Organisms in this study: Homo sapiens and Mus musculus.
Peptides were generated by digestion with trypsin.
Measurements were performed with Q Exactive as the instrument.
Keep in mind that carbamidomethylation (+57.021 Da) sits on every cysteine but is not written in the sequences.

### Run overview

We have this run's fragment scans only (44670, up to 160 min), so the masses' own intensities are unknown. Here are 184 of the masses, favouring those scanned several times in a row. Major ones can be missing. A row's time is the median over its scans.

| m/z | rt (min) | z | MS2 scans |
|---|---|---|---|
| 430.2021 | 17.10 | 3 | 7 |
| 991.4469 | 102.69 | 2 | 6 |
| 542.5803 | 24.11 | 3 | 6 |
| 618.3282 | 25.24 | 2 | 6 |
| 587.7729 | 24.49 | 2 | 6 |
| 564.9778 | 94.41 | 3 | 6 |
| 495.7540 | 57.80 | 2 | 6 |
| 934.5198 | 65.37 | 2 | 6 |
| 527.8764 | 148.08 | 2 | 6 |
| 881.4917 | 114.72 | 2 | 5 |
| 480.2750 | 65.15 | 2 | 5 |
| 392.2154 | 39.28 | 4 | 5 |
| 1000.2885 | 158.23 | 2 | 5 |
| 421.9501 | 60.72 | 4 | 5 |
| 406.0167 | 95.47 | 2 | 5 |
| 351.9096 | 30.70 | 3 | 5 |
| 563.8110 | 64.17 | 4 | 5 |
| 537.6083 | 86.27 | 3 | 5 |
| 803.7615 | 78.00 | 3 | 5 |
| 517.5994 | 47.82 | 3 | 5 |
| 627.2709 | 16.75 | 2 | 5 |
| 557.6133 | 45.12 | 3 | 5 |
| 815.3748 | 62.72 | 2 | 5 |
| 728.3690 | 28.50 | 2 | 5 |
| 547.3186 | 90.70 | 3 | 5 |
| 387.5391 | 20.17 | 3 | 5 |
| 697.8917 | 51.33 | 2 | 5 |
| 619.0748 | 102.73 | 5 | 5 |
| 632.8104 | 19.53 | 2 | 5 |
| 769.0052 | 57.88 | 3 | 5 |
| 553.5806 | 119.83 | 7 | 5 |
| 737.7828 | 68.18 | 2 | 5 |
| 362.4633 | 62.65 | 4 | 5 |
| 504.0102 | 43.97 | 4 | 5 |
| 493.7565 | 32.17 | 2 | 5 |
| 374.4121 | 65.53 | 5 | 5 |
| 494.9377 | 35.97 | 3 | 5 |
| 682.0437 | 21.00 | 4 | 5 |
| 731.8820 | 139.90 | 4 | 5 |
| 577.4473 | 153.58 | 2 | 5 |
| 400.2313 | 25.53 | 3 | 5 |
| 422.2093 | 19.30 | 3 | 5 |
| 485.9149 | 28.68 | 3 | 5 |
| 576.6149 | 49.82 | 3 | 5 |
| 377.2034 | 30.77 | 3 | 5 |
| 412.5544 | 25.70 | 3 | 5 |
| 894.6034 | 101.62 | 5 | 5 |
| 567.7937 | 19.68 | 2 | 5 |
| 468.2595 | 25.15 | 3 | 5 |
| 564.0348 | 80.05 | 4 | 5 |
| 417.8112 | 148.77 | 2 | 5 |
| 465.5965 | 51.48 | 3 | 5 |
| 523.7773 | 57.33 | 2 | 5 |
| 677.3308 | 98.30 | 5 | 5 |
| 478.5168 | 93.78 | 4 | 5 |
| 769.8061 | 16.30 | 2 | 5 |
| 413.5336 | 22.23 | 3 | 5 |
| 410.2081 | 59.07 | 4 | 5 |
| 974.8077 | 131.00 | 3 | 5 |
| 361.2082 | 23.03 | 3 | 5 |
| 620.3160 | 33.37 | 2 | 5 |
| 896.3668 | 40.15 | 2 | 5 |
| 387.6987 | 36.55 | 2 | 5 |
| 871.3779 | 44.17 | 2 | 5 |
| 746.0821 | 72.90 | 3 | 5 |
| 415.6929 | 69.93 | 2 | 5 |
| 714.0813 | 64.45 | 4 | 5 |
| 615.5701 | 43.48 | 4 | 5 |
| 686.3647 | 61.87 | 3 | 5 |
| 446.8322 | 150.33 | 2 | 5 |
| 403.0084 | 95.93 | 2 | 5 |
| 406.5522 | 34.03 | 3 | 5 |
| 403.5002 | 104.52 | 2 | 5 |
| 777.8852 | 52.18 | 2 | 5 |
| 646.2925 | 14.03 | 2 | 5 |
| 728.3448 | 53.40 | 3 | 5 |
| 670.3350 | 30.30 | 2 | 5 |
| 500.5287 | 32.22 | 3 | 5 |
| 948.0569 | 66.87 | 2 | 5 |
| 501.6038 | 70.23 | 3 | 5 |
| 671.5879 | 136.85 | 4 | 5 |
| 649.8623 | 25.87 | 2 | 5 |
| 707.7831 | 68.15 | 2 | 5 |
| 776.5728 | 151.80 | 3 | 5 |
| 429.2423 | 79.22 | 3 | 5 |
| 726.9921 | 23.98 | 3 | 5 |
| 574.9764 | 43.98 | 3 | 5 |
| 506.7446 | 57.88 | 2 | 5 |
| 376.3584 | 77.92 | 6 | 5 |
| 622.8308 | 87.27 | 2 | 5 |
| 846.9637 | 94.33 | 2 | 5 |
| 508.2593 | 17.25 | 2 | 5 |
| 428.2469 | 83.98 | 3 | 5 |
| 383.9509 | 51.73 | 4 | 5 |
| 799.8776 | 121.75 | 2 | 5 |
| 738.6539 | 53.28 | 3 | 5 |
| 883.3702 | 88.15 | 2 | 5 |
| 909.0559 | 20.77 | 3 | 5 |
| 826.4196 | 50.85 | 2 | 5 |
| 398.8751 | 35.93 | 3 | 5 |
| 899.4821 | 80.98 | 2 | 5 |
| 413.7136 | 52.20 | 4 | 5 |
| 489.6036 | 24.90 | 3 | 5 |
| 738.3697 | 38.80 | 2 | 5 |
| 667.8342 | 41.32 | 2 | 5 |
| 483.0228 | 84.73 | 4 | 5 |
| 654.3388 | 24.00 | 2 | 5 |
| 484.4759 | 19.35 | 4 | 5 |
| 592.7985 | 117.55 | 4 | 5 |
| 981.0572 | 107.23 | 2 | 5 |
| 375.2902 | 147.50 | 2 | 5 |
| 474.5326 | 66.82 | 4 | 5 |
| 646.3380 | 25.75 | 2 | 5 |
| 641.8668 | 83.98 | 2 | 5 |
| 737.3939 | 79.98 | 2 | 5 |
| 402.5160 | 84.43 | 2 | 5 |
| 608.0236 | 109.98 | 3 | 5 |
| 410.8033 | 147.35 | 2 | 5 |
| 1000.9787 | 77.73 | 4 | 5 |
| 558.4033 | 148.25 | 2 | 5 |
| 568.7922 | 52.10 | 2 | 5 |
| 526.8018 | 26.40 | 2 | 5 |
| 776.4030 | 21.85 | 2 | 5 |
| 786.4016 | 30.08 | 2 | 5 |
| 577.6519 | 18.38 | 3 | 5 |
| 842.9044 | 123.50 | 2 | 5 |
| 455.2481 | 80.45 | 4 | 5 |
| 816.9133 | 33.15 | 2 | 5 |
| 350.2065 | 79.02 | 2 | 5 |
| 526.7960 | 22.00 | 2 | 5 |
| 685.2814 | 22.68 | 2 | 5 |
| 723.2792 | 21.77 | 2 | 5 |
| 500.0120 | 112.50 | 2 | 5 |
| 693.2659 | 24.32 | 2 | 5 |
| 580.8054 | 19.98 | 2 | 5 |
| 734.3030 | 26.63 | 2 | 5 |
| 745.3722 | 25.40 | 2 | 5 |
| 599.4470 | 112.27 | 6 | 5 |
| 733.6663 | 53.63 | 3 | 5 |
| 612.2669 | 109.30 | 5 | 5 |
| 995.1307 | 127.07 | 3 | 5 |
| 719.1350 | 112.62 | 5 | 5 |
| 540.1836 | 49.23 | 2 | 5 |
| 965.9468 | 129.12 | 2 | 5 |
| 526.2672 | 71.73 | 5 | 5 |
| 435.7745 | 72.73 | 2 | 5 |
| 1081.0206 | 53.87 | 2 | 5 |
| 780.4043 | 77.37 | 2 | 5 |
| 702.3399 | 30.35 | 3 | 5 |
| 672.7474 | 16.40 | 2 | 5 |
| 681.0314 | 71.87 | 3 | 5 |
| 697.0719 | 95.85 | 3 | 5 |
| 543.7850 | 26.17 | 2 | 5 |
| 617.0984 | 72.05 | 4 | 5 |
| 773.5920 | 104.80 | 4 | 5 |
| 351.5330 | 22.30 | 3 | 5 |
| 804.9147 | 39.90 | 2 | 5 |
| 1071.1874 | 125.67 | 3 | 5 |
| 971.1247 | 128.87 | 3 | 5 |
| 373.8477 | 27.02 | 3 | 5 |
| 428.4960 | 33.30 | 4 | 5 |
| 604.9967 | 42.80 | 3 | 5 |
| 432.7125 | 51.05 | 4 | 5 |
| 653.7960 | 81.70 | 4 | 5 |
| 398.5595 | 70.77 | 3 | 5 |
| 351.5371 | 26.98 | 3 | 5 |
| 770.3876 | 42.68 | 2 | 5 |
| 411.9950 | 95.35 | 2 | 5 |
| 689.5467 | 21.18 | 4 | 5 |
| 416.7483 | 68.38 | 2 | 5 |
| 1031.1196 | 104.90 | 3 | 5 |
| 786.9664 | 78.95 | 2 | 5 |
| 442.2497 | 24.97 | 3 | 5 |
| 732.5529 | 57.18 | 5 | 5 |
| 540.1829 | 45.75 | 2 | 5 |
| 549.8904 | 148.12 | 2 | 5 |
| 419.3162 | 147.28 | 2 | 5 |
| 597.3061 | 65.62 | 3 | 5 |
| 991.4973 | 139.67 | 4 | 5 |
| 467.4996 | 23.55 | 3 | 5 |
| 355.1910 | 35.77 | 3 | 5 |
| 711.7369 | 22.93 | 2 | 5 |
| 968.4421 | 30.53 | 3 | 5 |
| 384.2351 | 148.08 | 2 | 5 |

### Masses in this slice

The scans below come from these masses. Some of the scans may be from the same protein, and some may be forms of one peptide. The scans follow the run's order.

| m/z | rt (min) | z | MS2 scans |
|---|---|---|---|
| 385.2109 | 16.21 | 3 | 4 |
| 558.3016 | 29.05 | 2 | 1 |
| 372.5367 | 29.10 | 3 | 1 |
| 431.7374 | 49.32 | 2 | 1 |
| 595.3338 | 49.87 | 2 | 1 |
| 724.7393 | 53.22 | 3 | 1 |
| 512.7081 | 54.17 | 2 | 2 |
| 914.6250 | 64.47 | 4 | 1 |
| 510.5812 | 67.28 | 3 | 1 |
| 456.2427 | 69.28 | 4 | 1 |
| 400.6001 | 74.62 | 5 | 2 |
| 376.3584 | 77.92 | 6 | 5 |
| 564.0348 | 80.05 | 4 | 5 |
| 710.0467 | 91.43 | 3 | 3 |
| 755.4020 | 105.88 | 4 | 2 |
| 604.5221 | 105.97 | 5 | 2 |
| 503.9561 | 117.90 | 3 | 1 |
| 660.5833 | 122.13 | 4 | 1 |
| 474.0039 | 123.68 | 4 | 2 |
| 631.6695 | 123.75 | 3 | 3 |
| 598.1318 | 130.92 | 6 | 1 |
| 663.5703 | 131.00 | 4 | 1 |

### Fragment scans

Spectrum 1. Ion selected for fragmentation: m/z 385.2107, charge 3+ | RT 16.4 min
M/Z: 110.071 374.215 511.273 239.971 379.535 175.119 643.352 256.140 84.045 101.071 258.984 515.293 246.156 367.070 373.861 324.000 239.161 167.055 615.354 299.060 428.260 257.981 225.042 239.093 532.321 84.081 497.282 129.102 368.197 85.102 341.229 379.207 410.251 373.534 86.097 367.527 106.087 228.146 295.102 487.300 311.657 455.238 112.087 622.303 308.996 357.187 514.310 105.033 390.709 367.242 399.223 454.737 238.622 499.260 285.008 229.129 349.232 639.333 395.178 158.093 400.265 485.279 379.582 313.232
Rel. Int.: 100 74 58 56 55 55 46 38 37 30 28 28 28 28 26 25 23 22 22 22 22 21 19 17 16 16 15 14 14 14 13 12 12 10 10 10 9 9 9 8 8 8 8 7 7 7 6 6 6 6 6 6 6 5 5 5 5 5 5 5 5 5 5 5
Hits: {"RALSSQHQAR": "almost certain, 99%"}
Source protein: Endoplasmic reticulum chaperone BiP (HSPA5, P11021)
Ion assignments: imm H (110.071); y3 (374.215); y4 (511.273); prec-NH3^3 (379.535); y1 (175.119); b6 (643.352); y4^2 (256.140); imm Q-NH3 (84.045); imm Q (101.071); b5 (515.293); y2 (246.156); a6 (615.354); b4 (428.260); b5-H2O (497.282); b3 (341.229); prec-H2O^3 (379.207); b4-H2O (410.251); imm L/I (86.097); b2 (228.146); a5 (487.300); y5-NH3^2 (311.657); imm R-NH3 (112.087); y5-NH3 (622.303); y3-NH3 (357.187); b7^2 (390.709); b8^2 (454.737); y9^2 (499.260); y2-NH3 (229.129); y5 (639.333); y1-NH3 (158.093); a4 (400.265); a3 (313.232)

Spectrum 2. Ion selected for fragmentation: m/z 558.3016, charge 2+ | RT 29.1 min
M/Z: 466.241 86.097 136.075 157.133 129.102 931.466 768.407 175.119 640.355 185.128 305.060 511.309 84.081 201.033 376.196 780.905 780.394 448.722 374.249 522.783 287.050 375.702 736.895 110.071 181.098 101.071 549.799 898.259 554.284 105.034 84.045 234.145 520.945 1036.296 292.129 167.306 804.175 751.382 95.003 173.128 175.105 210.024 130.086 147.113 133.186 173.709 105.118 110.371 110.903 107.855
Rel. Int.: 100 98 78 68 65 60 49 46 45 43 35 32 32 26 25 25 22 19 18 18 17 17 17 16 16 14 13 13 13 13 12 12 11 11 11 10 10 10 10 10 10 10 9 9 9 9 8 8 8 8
Hits: {"ALYQEHAKR": "almost certain, 99%"}
Source protein: PAX3- and PAX7-binding protein 1 (PAXBP1, Q9Y5B6)
Ion assignments: y7^2 (466.241); imm L/I (86.097); imm Y (136.075); a2 (157.133); y7 (931.466); y6 (768.407); y1 (175.119); y5 (640.355); b2 (185.128); y4 (511.309); imm K-NH3 (84.081); y6-NH3^2 (376.196); y3 (374.249); y8^2 (522.783); y6-H2O^2 (375.702); imm H (110.071); imm Q (101.071); imm E-H2O (84.045); int. YQ (292.129); y6-NH3 (751.382)

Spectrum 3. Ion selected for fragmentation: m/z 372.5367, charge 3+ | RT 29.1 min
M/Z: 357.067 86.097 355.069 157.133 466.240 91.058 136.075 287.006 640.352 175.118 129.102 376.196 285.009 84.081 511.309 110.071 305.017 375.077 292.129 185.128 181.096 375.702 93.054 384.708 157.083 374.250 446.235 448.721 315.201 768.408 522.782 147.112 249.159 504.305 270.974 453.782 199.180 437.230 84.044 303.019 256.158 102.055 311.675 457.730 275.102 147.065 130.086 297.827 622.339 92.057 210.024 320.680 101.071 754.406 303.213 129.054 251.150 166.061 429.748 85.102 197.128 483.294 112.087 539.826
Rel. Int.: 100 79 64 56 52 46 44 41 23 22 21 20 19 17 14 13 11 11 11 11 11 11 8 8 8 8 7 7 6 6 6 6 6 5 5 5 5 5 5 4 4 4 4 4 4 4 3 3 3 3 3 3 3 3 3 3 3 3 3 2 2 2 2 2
The same neutral mass as scan 2, at another charge and at about the same time. The peaks in common include scan 2's b2, y1, y3, y4, y5, y6, y7^2 and y8^2.
Hits: {"ALYQEHAKR": "almost certain, 99%"}
Source protein: PAX3- and PAX7-binding protein 1 (PAXBP1, Q9Y5B6)
Ion assignments: imm L/I (86.097); a2 (157.133); y7^2 (466.240); imm Y (136.075); y5 (640.352); y1 (175.118); y6-NH3^2 (376.196); imm K-NH3 (84.081); y4 (511.309); imm H (110.071); int. YQ (292.129); b2 (185.128); y6-H2O^2 (375.702); y6^2 (384.708); y3 (374.250); y6 (768.408); y8^2 (522.782); imm E-H2O (84.044); y4^2 (256.158); imm E (102.055); y5-H2O^2 (311.675); y7-NH3^2 (457.730); y5-H2O (622.339); y5^2 (320.680); imm Q (101.071); y2 (303.213); imm R-NH3 (112.087)

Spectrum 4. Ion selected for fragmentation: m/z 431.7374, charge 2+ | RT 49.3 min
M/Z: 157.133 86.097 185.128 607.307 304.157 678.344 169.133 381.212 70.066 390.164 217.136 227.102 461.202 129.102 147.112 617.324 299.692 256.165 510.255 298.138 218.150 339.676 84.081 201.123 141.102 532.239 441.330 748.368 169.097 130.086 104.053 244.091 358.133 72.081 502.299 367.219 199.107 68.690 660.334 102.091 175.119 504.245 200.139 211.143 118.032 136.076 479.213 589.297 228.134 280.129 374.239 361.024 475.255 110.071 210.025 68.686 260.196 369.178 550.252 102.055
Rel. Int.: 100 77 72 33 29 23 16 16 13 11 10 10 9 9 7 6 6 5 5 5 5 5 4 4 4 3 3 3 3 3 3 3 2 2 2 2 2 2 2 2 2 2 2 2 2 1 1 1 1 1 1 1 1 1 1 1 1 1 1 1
Hits: {"ALAPEYAK": "almost certain, 99%"}
Source protein: Protein disulfide-isomerase (P4HB, P07237)
Ion assignments: a2 (157.133); imm L/I (86.097); b2 (185.128); y5 (607.307); y5^2 (304.157); y6 (678.344); y3 (381.212); imm P (70.066); int. PEY (390.164); int. PE (227.102); int. APEY (461.202); y1-H2O (129.102); y1 (147.112); b3 (256.165); y4 (510.255); int. APE (298.138); y2 (218.150); y6^2 (339.676); imm K-NH3 (84.081); y2-NH3 (201.123); int. AP-CO (141.102); int. AP (169.097); y1-NH3 (130.086); int. PE-CO (199.107); y6-H2O (660.334); y2-H2O (200.139); imm Y (136.076); y5-H2O (589.297); int. APE-H2O (280.129); imm E (102.055)
Likely interfering peptide: LMDQNLK/2 at m/z 431.23, with y2 (260.196); y3 (374.239); y4 (502.299); y5 (617.324); y6 (748.368)

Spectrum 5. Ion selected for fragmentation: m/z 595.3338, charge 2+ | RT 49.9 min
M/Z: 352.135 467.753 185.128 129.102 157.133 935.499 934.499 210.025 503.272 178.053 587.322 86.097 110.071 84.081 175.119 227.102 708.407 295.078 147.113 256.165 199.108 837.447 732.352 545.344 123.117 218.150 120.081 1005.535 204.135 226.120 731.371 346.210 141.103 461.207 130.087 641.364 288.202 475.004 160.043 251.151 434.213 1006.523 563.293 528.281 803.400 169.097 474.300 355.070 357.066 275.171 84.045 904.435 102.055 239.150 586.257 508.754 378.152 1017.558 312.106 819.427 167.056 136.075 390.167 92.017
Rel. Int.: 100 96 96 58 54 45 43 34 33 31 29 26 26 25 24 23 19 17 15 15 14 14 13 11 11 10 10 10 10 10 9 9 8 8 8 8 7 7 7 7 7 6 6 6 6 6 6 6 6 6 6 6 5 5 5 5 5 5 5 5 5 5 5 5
Compared with scan 4, the neutral mass is about 327.19 Da heavier. Recurring here: that scan's b2, b3 and y1. Moved by the same mass, divided by the ion's charge: scan 4's y2 to 545.344 (y6 here), y3 to 708.407 (y7 here), y4 to 837.447 (y8 here), y5 to 934.499 (y9 here), y5^2 to 467.753 (y9^2 here).
Hits: {"ALAPEYAKAAGK": "almost certain, 99%"}
Source protein: Protein disulfide-isomerase (P4HB, P07237)
Ion assignments: y9^2 (467.753); b2 (185.128); y1-H2O (129.102); a2 (157.133); y9 isotope (935.499); y9 (934.499); y10^2 (503.272); imm L/I (86.097); imm K-NH3 (84.081); int. PE (227.102); y7 (708.407); y1 (147.113); b3 (256.165); int. PE-CO (199.108); y8 (837.447); y6 (545.344); y10 (1005.535); y2 (204.135); y4 (346.210); int. AP-CO (141.103); int. APEY (461.207); y1-NH3 (130.087); int. AP (169.097); y5 (474.300); y3 (275.171); imm E-H2O (84.045); imm E (102.055); y8-H2O (819.427); imm Y (136.075); int. PEY (390.167)

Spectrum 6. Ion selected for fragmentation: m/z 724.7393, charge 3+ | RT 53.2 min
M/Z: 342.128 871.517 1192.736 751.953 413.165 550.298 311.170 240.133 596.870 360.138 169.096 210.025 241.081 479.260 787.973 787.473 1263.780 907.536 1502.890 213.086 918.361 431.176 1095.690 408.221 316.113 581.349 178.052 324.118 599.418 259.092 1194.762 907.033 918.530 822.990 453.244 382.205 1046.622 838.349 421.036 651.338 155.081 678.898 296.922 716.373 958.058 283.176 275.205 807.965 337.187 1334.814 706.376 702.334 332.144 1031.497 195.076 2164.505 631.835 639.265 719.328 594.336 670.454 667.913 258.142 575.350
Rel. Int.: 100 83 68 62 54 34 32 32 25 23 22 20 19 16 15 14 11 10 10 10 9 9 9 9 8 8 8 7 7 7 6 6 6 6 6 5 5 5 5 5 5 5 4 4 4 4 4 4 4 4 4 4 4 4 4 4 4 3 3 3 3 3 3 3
Hits: {"(+42.01)-SETAPAAPAAAPPAEKAPVKKK": "almost certain, 99%"}
Source protein: Histone H1.2 (H1-2, P16403)
Ion assignments: b3-H2O (342.128); y18^2 (871.517); y11 (1192.736); y15^2 (751.953); b4-H2O (413.165); int. APAA (311.170); int. APA (240.133); y11^2 (596.870); b3 (360.138); int. AP (169.096); b2-H2O (241.081); int. PAAPAA (479.260); y16^2 isotope (787.973); y16^2 (787.473); y12 (1263.780); y19^2 isotope (907.536); y15 (1502.890); b4 (431.176); y10 (1095.690); int. PAAPA (408.221); y5 (599.418); b2 (259.092); y19^2 (907.033); y17^2 (822.990); y2 (275.205); int. PAAP (337.187); y13 (1334.814); a3 (332.144); y6 (670.454); y13^2 (667.913); int. EK (258.142)

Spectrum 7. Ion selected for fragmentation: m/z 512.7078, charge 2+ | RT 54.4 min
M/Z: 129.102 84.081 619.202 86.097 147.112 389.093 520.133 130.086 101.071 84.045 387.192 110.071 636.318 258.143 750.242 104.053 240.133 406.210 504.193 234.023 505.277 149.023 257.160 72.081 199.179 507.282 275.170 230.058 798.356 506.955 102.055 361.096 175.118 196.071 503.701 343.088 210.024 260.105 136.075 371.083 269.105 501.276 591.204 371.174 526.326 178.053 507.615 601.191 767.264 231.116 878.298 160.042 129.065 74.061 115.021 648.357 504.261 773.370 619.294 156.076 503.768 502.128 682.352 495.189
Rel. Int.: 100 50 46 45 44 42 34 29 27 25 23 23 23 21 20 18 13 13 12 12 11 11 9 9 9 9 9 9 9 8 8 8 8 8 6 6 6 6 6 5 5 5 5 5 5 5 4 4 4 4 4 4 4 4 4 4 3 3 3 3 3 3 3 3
Hits: {"DEMNEMQK": "highly likely, 90%"}
Source protein: Dynein regulatory complex subunit 4 (Gas8, Q60779, Mus musculus)
Ion assignments: y1-H2O (129.102); imm K-NH3 (84.081); b5 (619.202); y1 (147.112); y1-NH3 (130.086); imm Q (101.071); imm E-H2O (84.045); y2-NH3 (258.143); b6 (750.242); imm M (104.053); y3 (406.210); prec-NH3^2 (504.193); y2-H2O (257.160); y2 (275.170); imm E (102.055); prec-H2O^2 (503.701); a5 (591.204); b5-H2O (601.191); b7 (878.298)

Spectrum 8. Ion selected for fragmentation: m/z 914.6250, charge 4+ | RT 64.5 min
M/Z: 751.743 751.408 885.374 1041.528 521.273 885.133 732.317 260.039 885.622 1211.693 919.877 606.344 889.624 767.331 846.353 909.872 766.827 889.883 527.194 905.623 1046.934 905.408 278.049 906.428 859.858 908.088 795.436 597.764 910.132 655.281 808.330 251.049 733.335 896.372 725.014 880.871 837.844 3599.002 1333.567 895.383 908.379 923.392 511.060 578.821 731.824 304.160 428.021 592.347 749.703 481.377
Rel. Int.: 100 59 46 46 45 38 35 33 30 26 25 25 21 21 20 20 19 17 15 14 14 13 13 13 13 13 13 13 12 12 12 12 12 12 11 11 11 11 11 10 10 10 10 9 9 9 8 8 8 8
Hits: unknown

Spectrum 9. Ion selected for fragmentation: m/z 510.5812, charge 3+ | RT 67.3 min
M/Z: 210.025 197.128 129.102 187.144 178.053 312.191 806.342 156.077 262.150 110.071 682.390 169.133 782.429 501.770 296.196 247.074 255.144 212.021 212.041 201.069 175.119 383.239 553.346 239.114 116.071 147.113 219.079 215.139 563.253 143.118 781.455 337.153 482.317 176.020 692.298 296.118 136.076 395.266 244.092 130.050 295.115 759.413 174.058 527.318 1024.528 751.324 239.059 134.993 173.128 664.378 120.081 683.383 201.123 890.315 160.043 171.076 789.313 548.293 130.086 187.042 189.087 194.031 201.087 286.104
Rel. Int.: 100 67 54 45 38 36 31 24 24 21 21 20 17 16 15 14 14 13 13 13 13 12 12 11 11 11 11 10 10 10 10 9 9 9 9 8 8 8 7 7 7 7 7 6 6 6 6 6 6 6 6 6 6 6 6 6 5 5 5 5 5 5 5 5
Hits: {"MDSTANEVEAVKVH": "almost certain, 99%"}
Source protein: Protein disulfide-isomerase (P4HB, P07237)
Ion assignments: y1 (156.077); imm H (110.071); y6 (682.390); b2 (247.074); y2 (255.144); y3 (383.239); y5 (553.346); a2 (219.079); y7 (781.455); y6-H2O (664.378); y10^2 (548.293)

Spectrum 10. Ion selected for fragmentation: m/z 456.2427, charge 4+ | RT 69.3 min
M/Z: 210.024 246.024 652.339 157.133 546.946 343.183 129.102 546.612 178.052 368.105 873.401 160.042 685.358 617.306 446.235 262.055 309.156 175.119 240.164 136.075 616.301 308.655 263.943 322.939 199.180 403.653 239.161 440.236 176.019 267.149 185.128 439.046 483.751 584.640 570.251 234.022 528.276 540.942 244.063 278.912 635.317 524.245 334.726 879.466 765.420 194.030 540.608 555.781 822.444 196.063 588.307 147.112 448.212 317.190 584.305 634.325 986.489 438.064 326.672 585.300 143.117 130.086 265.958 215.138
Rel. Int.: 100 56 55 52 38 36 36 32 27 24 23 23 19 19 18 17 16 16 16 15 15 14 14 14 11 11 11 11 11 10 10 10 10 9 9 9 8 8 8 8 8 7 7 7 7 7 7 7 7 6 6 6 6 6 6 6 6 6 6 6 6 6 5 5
Hits: {"AIERLEGSSGGIGERYK": "almost certain, 99%"}
Source protein: PAX3- and PAX7-binding protein 1 (PAXBP1, Q9Y5B6)
Ion assignments: y5 (652.339); a2 (157.133); y15^3 isotope (546.946); y1-H2O (129.102); y15^3 (546.612); imm Y (136.075); y8^2 (440.236); b2 (185.128); y9^2 (483.751); y16^3 isotope (584.640); int. ERLE (528.276); y5-NH3 (635.317); y8 (879.466); y6 (765.420); y11^2 (555.781); y7 (822.444); y1 (147.112); y16^3 (584.305); y5-H2O (634.325); y5^2 (326.672); y1-NH3 (130.086)

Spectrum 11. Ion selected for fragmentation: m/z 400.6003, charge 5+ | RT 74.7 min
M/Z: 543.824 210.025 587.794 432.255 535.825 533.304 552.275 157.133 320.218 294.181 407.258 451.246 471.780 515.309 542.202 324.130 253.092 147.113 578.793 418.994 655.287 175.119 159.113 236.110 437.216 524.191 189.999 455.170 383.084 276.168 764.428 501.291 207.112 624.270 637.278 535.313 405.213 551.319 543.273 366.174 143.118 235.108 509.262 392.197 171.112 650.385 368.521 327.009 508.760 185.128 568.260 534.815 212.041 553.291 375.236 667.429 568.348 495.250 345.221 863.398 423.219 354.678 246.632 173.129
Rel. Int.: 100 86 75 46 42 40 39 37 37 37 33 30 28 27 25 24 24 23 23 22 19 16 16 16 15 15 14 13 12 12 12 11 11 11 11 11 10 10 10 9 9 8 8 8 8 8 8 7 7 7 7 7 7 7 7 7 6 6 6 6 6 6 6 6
Hits: {"ALDHAMSVASDHNVKEFK": "almost certain, 99%"}
Source protein: PAX3- and PAX7-binding protein 1 (PAXBP1, Q9Y5B6)
Ion assignments: y10^2 (587.794); y4-H2O (533.304); y9^2 (552.275); a2 (157.133); y2 (294.181); y7^2 (451.246); int. DHA (324.130); y1 (147.113); y10-H2O^2 (578.793); b4 (437.216); int. DHAM (455.170); y2-H2O (276.168); y6 (764.428); y3-H2O (405.213); y4 (551.319); y9-H2O^2 (543.273); int. LDH (366.174); y8^2 isotope (509.262); y10^3 (392.197); y5 (650.385); y9^3 (368.521); y8^2 (508.760); b2 (185.128); y3 (423.219)

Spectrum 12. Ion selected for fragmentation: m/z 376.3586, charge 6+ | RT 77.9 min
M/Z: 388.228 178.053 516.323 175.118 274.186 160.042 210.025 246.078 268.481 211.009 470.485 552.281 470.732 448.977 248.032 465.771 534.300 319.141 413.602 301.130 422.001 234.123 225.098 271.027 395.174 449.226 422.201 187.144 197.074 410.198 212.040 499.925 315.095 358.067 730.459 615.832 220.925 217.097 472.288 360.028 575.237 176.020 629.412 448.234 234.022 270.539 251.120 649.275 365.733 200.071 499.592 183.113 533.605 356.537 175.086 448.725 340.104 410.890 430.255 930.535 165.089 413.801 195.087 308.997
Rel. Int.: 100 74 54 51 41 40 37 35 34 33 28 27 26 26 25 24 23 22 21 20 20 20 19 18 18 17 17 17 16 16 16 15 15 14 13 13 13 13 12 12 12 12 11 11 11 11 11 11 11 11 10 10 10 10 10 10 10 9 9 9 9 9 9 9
Hits: {"LNFSHGTHEYHAETIKNVR": "almost certain, 99%"}
Source protein: Pyruvate kinase PKM (PKM, P14618)
Ion assignments: y3 (388.228); y4 (516.323); y1 (175.118); y2 (274.186); y14^3 (552.281); y8^2 (465.771); y9^2 (534.300); y12^3 isotope (499.925); y6 (730.459); y10^2 (615.832); y5 (629.412); y6^2 (365.733); y12^3 (499.592); y9^3 (356.537); y10^3 (410.890); y7^2 (430.255); y8 (930.535)

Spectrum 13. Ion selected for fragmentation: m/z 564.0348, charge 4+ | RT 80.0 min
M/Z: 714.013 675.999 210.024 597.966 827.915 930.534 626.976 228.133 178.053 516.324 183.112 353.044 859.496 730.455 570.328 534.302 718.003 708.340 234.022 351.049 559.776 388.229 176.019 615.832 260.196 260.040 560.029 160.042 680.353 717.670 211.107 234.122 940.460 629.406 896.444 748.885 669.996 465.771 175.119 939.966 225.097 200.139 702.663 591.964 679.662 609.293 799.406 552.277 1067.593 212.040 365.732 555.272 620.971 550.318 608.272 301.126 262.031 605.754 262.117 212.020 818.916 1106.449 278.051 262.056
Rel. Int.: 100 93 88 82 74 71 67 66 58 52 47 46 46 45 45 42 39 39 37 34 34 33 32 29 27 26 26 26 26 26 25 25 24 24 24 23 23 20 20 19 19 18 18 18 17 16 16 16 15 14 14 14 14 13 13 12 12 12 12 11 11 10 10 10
The same neutral mass as scan 12, at another charge, but 2 min later. Shared peaks include scan 12's y5, y6, y6^2, y8, y8^2, y9^2, y10^2 and y14^3.
Hits: {"LNFSHGTHEYHAETIKNVR": "almost certain, 99%"}
Source protein: Pyruvate kinase PKM (PKM, P14618)
Ion assignments: y18^3 (714.013); y17^3 (675.999); y15^3 (597.966); y14^2 (827.915); y8 (930.534); y16^3 (626.976); b2 (228.133); y4 (516.324); y7 (859.496); y6 (730.455); y9^2 (534.302); prec-NH3^4 (559.776); y3 (388.229); y10^2 (615.832); prec-NH3^4 isotope (560.029); y11^2 (680.353); b2-NH3 (211.107); int. NF-CO (234.122); y16^2 isotope (940.460); y5 (629.406); y15^2 (896.444); y12^2 (748.885); y8^2 (465.771); y1 (175.119); y16^2 (939.966); int. SH (225.097); a2 (200.139); y13^2 (799.406); y14^3 (552.277); y9 (1067.593); y6^2 (365.732); int. YH (301.126); int. NF (262.117); y14-H2O^2 (818.916)

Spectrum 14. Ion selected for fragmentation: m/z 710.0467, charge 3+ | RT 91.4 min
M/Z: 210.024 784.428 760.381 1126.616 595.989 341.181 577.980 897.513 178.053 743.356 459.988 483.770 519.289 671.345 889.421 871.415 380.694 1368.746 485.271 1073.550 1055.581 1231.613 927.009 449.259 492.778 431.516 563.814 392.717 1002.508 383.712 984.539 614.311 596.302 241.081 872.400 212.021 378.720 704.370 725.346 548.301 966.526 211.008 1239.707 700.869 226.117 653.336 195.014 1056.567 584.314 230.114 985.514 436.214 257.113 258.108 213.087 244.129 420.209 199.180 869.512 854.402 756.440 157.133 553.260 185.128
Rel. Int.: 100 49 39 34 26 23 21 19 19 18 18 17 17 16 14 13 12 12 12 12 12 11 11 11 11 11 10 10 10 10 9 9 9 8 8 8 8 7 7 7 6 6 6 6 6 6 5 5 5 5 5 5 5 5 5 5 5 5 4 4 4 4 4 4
Hits: none found

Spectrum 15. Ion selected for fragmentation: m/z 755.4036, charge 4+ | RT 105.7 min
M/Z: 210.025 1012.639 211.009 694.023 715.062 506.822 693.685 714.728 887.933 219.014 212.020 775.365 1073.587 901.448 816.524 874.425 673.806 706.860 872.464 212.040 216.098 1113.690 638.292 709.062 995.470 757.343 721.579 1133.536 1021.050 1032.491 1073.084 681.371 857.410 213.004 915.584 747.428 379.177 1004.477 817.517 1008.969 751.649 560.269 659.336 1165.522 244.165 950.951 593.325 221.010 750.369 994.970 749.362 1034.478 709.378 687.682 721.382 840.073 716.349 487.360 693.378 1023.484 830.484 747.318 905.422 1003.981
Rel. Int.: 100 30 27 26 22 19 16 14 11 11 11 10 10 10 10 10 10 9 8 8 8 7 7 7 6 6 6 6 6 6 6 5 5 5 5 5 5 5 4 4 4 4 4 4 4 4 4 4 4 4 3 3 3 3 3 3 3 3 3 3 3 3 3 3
Hits: {"SQKTDNTVPFKTPSNEMTPVTIDLVKK": "highly likely, 90%"}
Source protein: PAX3- and PAX7-binding protein 1 (PAXBP1, Q9Y5B6)
Ion assignments: y9 (1012.639); y9^2 (506.822); b16^2 (887.933); b7 (775.365); y19^2 isotope (1073.587); y7 (816.524); b8 (874.425); b2 (216.098); y10 (1113.690); b18-NH3^2 (995.470); b7-H2O (757.343); y19^2 (1073.084); b8-NH3 (857.410); y8 (915.584); b7-H2O^2 (379.177); b18^2 isotope (1004.477); b5 (560.269); b18-H2O^2 (994.970); y4 (487.360); b18^2 (1003.981)

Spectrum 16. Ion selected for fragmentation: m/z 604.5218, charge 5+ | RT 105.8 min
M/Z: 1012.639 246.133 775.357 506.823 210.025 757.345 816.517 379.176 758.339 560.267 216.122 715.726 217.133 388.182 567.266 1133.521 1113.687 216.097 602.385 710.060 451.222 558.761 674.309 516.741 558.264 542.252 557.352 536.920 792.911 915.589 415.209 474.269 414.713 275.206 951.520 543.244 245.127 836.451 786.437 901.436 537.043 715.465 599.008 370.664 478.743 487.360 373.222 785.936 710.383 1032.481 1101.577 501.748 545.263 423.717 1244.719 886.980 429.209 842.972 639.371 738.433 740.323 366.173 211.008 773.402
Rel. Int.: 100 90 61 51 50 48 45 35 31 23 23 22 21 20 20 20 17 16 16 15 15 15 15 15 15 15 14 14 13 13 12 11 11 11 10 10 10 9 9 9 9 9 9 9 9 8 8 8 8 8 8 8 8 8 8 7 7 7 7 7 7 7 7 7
The same neutral mass as scan 15, in a different charge state and at about the same time. Shared peaks include that scan's b5, b7, y4, y7, y8, y9, y9^2 and y10.
Hits: {"SQKTDNTVPFKTPSNEMTPVTIDLVKK": "almost certain, 99%"}
Source protein: PAX3- and PAX7-binding protein 1 (PAXBP1, Q9Y5B6)
Ion assignments: y9 (1012.639); b7 (775.357); y9^2 (506.823); b7-H2O (757.345); y7 (816.517); b7-H2O^2 (379.176); b5 (560.267); y19^3 (715.726); int. PF-CO (217.133); b7^2 (388.182); y10 (1113.687); b2 (216.097); y5 (602.385); b6 (674.309); b5-H2O (542.252); y10^2 (557.352); y8 (915.589); int. PFKT (474.269); y2 (275.206); b5-NH3 (543.244); int. PF (245.127); y15^2 (836.451); y6 (715.465); y4 (487.360); int. PFK (373.222); y11 (1244.719); y16^2 (886.980); int. PVTIDL (639.371)

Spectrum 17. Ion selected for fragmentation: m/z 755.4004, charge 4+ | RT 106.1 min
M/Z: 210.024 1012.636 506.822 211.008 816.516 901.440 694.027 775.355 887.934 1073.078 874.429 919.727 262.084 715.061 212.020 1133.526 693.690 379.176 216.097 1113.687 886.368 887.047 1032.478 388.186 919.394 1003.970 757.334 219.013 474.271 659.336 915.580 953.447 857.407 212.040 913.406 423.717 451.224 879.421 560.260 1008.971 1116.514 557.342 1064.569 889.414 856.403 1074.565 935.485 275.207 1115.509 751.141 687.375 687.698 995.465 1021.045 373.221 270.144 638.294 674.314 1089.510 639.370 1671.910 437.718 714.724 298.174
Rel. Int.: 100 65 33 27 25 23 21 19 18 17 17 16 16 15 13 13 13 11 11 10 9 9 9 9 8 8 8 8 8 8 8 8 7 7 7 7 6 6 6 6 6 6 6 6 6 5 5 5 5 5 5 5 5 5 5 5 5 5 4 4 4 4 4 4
Same neutral mass as scan 16, in a different charge state and at about the same time. The peaks in common include scan 16's b7^2, y2, y7, y8, y9, y9^2, y10 and y10^2.
Hits: {"SQKTDNTVPFKTPSNEMTPVTIDLVKK": "highly likely, 90%"}
Source protein: PAX3- and PAX7-binding protein 1 (PAXBP1, Q9Y5B6)
Ion assignments: y9 (1012.636); y9^2 (506.822); y7 (816.516); b7 (775.355); b16^2 (887.934); y19^2 (1073.078); b8 (874.429); b7-H2O^2 (379.176); b2 (216.097); y10 (1113.687); b7^2 (388.186); b18^2 (1003.970); b7-H2O (757.334); int. PFKT (474.271); y8 (915.580); b17^2 (953.447); b8-NH3 (857.407); b16-NH3^2 (879.421); b5 (560.260); y10^2 (557.342); y19-NH3^2 (1064.569); b8-H2O (856.403); y2 (275.207); prec-NH3^4 (751.141); b18-NH3^2 (995.465); int. PFK (373.221); b6 (674.314); int. PVTIDL (639.370); y15 (1671.910); b8^2 (437.718); int. TVP (298.174)

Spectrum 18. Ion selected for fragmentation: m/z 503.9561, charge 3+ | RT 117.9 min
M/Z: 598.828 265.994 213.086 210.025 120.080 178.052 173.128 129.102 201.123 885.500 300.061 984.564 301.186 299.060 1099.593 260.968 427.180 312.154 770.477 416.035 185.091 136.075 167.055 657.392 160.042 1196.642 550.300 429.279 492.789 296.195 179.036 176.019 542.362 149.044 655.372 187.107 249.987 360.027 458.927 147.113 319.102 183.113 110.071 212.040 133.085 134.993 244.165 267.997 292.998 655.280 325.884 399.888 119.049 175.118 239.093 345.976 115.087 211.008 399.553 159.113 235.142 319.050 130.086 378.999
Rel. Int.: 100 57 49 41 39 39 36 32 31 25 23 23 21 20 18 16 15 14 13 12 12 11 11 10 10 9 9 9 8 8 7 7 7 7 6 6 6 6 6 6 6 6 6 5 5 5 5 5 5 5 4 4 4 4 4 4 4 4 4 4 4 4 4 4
Hits: {"ISIPDVDLDLKGPK": "almost certain, 99%"}
Source protein: Neuroblast differentiation-associated protein AHNAK (AHNAK, Q09666)
Ion assignments: y11^2 (598.828); a2 (173.128); y1-H2O (129.102); b2 (201.123); y8 (885.500); y9 (984.564); y3 (301.186); y10 (1099.593); int. PDVD (427.180); int. PDV (312.154); y7 (770.477); y6 (657.392); y11 (1196.642); y10^2 (550.300); y4 (429.279); y9^2 (492.789); b3-H2O (296.195); y5 (542.362); y12^2 (655.372); y1 (147.113); b2-H2O (183.113); y2 (244.165); y11^3 isotope (399.888); y11^3 (399.553); y1-NH3 (130.086)

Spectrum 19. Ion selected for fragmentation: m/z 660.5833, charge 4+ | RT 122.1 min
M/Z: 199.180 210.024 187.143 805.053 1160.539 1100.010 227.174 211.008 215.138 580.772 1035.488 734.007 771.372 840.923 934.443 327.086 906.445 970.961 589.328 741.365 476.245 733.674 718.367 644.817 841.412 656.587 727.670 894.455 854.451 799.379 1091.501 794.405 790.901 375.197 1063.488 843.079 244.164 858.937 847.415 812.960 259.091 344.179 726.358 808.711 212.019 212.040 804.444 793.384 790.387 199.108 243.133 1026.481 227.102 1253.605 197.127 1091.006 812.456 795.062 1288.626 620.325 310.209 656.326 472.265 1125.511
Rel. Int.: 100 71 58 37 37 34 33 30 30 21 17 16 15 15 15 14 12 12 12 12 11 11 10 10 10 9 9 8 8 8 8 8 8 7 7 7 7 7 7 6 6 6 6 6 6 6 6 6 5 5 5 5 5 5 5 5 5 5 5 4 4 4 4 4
Hits: {"LITLEEEMTKYKPESEELTAER": "almost certain, 99%"}
Source protein: Protein disulfide-isomerase (P4HB, P07237)
Ion assignments: a2 (199.180); int. IT-CO (187.143); y20^3 (805.053); y10 (1160.539); y18^2 (1100.010); b2 (227.174); int. IT (215.138); y10^2 (580.772); y17^2 (1035.488); y18^3 isotope (734.007); y19^3 (771.372); y14^2 (840.923); y8 (934.443); y15^2 (906.445); y16^2 (970.961); y5 (589.328); y4 (476.245); y18^3 (733.674); y6 (718.367); y11^2 (644.817); y18-NH3^2 (1091.501); y3 (375.197); y9 (1063.488); y7 (847.415); int. EE (259.091); int. TLE (344.179); y12^2 (726.358); y13^2 (790.387); int. PE-CO (199.108); int. LE (243.133); y17-H2O^2 (1026.481); int. PE (227.102); int. IT-H2O (197.127); y18-H2O^2 (1091.006); y11 (1288.626); b3-H2O (310.209); prec-NH3^4 (656.326)

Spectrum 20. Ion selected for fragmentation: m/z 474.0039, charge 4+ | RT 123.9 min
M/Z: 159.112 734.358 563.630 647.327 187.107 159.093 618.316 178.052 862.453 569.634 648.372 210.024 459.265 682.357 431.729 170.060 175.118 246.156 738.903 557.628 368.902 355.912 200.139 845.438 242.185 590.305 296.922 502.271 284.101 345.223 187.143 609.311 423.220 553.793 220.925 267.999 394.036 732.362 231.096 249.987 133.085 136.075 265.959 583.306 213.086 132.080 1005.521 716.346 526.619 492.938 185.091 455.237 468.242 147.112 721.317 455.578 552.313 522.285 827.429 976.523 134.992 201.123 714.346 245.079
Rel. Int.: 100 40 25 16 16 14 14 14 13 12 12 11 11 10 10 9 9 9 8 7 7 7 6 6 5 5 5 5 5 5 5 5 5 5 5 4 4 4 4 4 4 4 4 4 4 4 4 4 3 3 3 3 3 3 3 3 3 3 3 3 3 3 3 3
Hits: {"SVETLKEMIKSGMNVAR": "almost certain, 99%"}
Source protein: Pyruvate kinase PKM (PKM, P14618)
Ion assignments: a2 (159.112); y7 (734.358); y6 (647.327); b2 (187.107); y11^2 (618.316); y8 (862.453); y15^3 (569.634); y4 (459.265); y12^2 (682.357); y8^2 (431.729); y1 (175.118); y2 (246.156); y13^2 (738.903); int. LK (242.185); y5 (590.305); int. LKEM (502.271); y3 (345.223); y11-H2O^2 (609.311); y8-NH3^2 (423.220); y10^2 (553.793); int. ET (231.096); int. ET-H2O (213.086); y7-H2O (716.346); y14^3 (526.619); y13^3 (492.938)

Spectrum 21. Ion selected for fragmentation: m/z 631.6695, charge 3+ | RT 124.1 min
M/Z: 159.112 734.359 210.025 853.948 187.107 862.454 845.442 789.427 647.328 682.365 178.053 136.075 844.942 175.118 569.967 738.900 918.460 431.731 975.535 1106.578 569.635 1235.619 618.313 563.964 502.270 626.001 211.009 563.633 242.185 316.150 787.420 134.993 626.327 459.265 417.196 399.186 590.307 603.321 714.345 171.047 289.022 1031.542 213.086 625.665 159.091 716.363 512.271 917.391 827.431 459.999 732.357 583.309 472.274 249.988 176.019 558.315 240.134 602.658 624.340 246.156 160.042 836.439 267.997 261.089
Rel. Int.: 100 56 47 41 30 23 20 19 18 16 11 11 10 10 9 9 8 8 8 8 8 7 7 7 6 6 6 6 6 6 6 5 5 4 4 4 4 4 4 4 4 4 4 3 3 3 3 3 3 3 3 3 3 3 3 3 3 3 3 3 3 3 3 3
Same neutral mass as scan 20, at another charge and at about the same time. The peaks in common include scan 20's y6, y7, y8, y8^2, y11^2, y12^2, y13^2 and y15^3.
Hits: {"SVETLKEMIKSGMNVAR": "almost certain, 99%"}
Source protein: Pyruvate kinase PKM (PKM, P14618)
Ion assignments: a2 (159.112); y7 (734.359); y15^2 (853.948); b2 (187.107); y8 (862.454); y15-H2O^2 isotope (845.442); y14^2 (789.427); y6 (647.328); y12^2 (682.365); y15-H2O^2 (844.942); y1 (175.118); y15^3 isotope (569.967); y13^2 (738.900); b8 (918.460); y8^2 (431.731); y9 (975.535); y10 (1106.578); y15^3 (569.635); y11 (1235.619); y11^2 (618.313); int. LKEM (502.270); prec-H2O^3 isotope (626.001); int. LK (242.185); b3 (316.150); b7 (787.420); y4 (459.265); b4 (417.196); b4-H2O (399.186); y5 (590.307); b9 (1031.542); prec-H2O^3 (625.665); b5-H2O (512.271); int. ETLK (472.274); y16^3 (602.658); y2 (246.156); int. EM (261.089)

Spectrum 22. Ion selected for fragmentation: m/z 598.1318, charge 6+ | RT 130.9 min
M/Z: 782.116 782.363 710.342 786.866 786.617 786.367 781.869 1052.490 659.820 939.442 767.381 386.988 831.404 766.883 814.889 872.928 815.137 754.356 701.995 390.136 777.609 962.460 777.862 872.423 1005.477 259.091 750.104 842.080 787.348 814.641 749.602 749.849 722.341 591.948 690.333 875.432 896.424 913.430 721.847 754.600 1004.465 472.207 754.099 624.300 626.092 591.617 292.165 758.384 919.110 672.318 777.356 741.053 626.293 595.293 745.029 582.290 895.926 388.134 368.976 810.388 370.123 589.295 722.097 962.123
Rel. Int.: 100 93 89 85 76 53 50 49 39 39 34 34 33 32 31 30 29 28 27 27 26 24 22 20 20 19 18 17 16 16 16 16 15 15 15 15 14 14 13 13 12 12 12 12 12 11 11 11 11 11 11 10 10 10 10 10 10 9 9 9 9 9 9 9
Hits: {"LITLEEEMTKYKPESEELTAERITEFCHR selected as M+1": "highly likely, 90%"}
Source protein: Protein disulfide-isomerase (P4HB, P07237)
Ion assignments: y11^2 (710.342); y17^2 (1052.490); y10^2 (659.820); y15^2 (939.442); y12^2 isotope (767.381); y13^2 (831.404); y12^2 (766.883); y17^3 (701.995); y23^3 isotope (962.460); y21^3 (875.432); y14^2 isotope (896.424); y3 (472.207); y9^2 (624.300); y22^3 (919.110); y14^2 (895.926); int. EEE (388.134); int. EEE-H2O (370.123); y23^3 (962.123)

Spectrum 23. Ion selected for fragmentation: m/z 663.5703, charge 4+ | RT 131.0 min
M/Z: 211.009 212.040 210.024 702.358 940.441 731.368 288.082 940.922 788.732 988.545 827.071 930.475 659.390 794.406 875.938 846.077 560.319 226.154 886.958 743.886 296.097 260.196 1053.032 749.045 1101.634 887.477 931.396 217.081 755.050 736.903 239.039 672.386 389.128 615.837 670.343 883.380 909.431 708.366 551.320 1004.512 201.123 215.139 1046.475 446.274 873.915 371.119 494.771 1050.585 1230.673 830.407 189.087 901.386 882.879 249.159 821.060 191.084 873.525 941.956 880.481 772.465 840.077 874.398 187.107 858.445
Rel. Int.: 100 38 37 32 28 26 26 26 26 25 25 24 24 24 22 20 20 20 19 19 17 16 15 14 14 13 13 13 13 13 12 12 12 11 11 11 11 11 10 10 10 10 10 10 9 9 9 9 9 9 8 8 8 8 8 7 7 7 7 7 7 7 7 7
Hits: {"N(+0.98)GDTASPKEYTAGREADDIVNWLK": "almost certain, 98%"}
Source protein: Protein disulfide-isomerase (P4HB, P07237)
Ion assignments: y18^3 (702.358); y19^3 (731.368); b3 (288.082); y21^3 (788.732); y22^3 (827.071); y5 (659.390); y14^2 (794.406); y15^2 (875.938); y23^3 (846.077); y4 (560.319); int. PK (226.154); y13^2 (743.886); y2 (260.196); y18^2 (1053.032); b18-H2O^2 (931.396); int. DT (217.081); y20^3 (755.050); b4 (389.128); b9-H2O (883.380); y12^2 (708.366); y17^2 (1004.512); b20^2 (1046.475); y3 (446.274); b4-H2O (371.119); int. DT-CO (189.087); b9 (901.386); b17^2 (882.879); y6 (772.465)

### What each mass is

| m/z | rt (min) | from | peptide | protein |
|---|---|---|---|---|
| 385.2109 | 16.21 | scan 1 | RALSSQHQAR | HSPA5 |
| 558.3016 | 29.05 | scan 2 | ALYQEHAKR | PAXBP1 |
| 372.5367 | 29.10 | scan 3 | ALYQEHAKR | PAXBP1 |
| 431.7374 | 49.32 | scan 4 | ALAPEYAK | P4HB |
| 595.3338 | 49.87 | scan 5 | ALAPEYAKAAGK | P4HB |
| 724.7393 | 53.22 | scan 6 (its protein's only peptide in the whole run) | (+42.01)-SETAPAAPAAAPPAEKAPVKKK | H1-2 (rests on one peptide) |
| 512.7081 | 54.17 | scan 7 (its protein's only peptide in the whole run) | DEMNEMQK | Gas8 (rests on one peptide) |
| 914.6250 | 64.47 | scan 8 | not assigned | - |
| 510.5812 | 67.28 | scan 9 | MDSTANEVEAVKVH | P4HB |
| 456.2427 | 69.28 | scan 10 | AIERLEGSSGGIGERYK | PAXBP1 |
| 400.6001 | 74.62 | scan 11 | ALDHAMSVASDHNVKEFK | PAXBP1 |
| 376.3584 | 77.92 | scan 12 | LNFSHGTHEYHAETIKNVR | PKM |
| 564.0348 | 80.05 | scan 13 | LNFSHGTHEYHAETIKNVR | PKM |
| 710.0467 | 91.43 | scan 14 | not assigned | - |
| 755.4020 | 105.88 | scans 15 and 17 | SQKTDNTVPFKTPSNEMTPVTIDLVKK | PAXBP1 |
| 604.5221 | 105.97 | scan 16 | SQKTDNTVPFKTPSNEMTPVTIDLVKK | PAXBP1 |
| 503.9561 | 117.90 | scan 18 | ISIPDVDLDLKGPK | AHNAK |
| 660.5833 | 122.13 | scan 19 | LITLEEEMTKYKPESEELTAER | P4HB |
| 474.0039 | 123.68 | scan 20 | SVETLKEMIKSGMNVAR | PKM |
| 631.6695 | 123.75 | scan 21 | SVETLKEMIKSGMNVAR | PKM |
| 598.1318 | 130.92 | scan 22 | LITLEEEMTKYKPESEELTAERITEFCHR selected as M+1 | P4HB |
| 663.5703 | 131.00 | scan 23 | N(+0.98)GDTASPKEYTAGREADDIVNWLK | P4HB |

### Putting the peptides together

- Scans 2, 3, 10, 11, 15, 16 and 17: 4 peptides of PAX3- and PAX7-binding protein 1 (PAXBP1, Q9Y5B6). These scans cover residues 367-393, 426-442, 519-527 and 894-911 of its 917 residues.
- Scans 4, 5, 9, 19, 22 and 23: 6 peptides of Protein disulfide-isomerase (P4HB, P07237). These scans cover residues 58-69, 107-130, 317-345 and 425-438 of its 508 residues.
- Scans 12, 13, 20 and 21: 2 peptides of Pyruvate kinase PKM (PKM, P14618). These scans cover residues 57-92 of its 531 residues.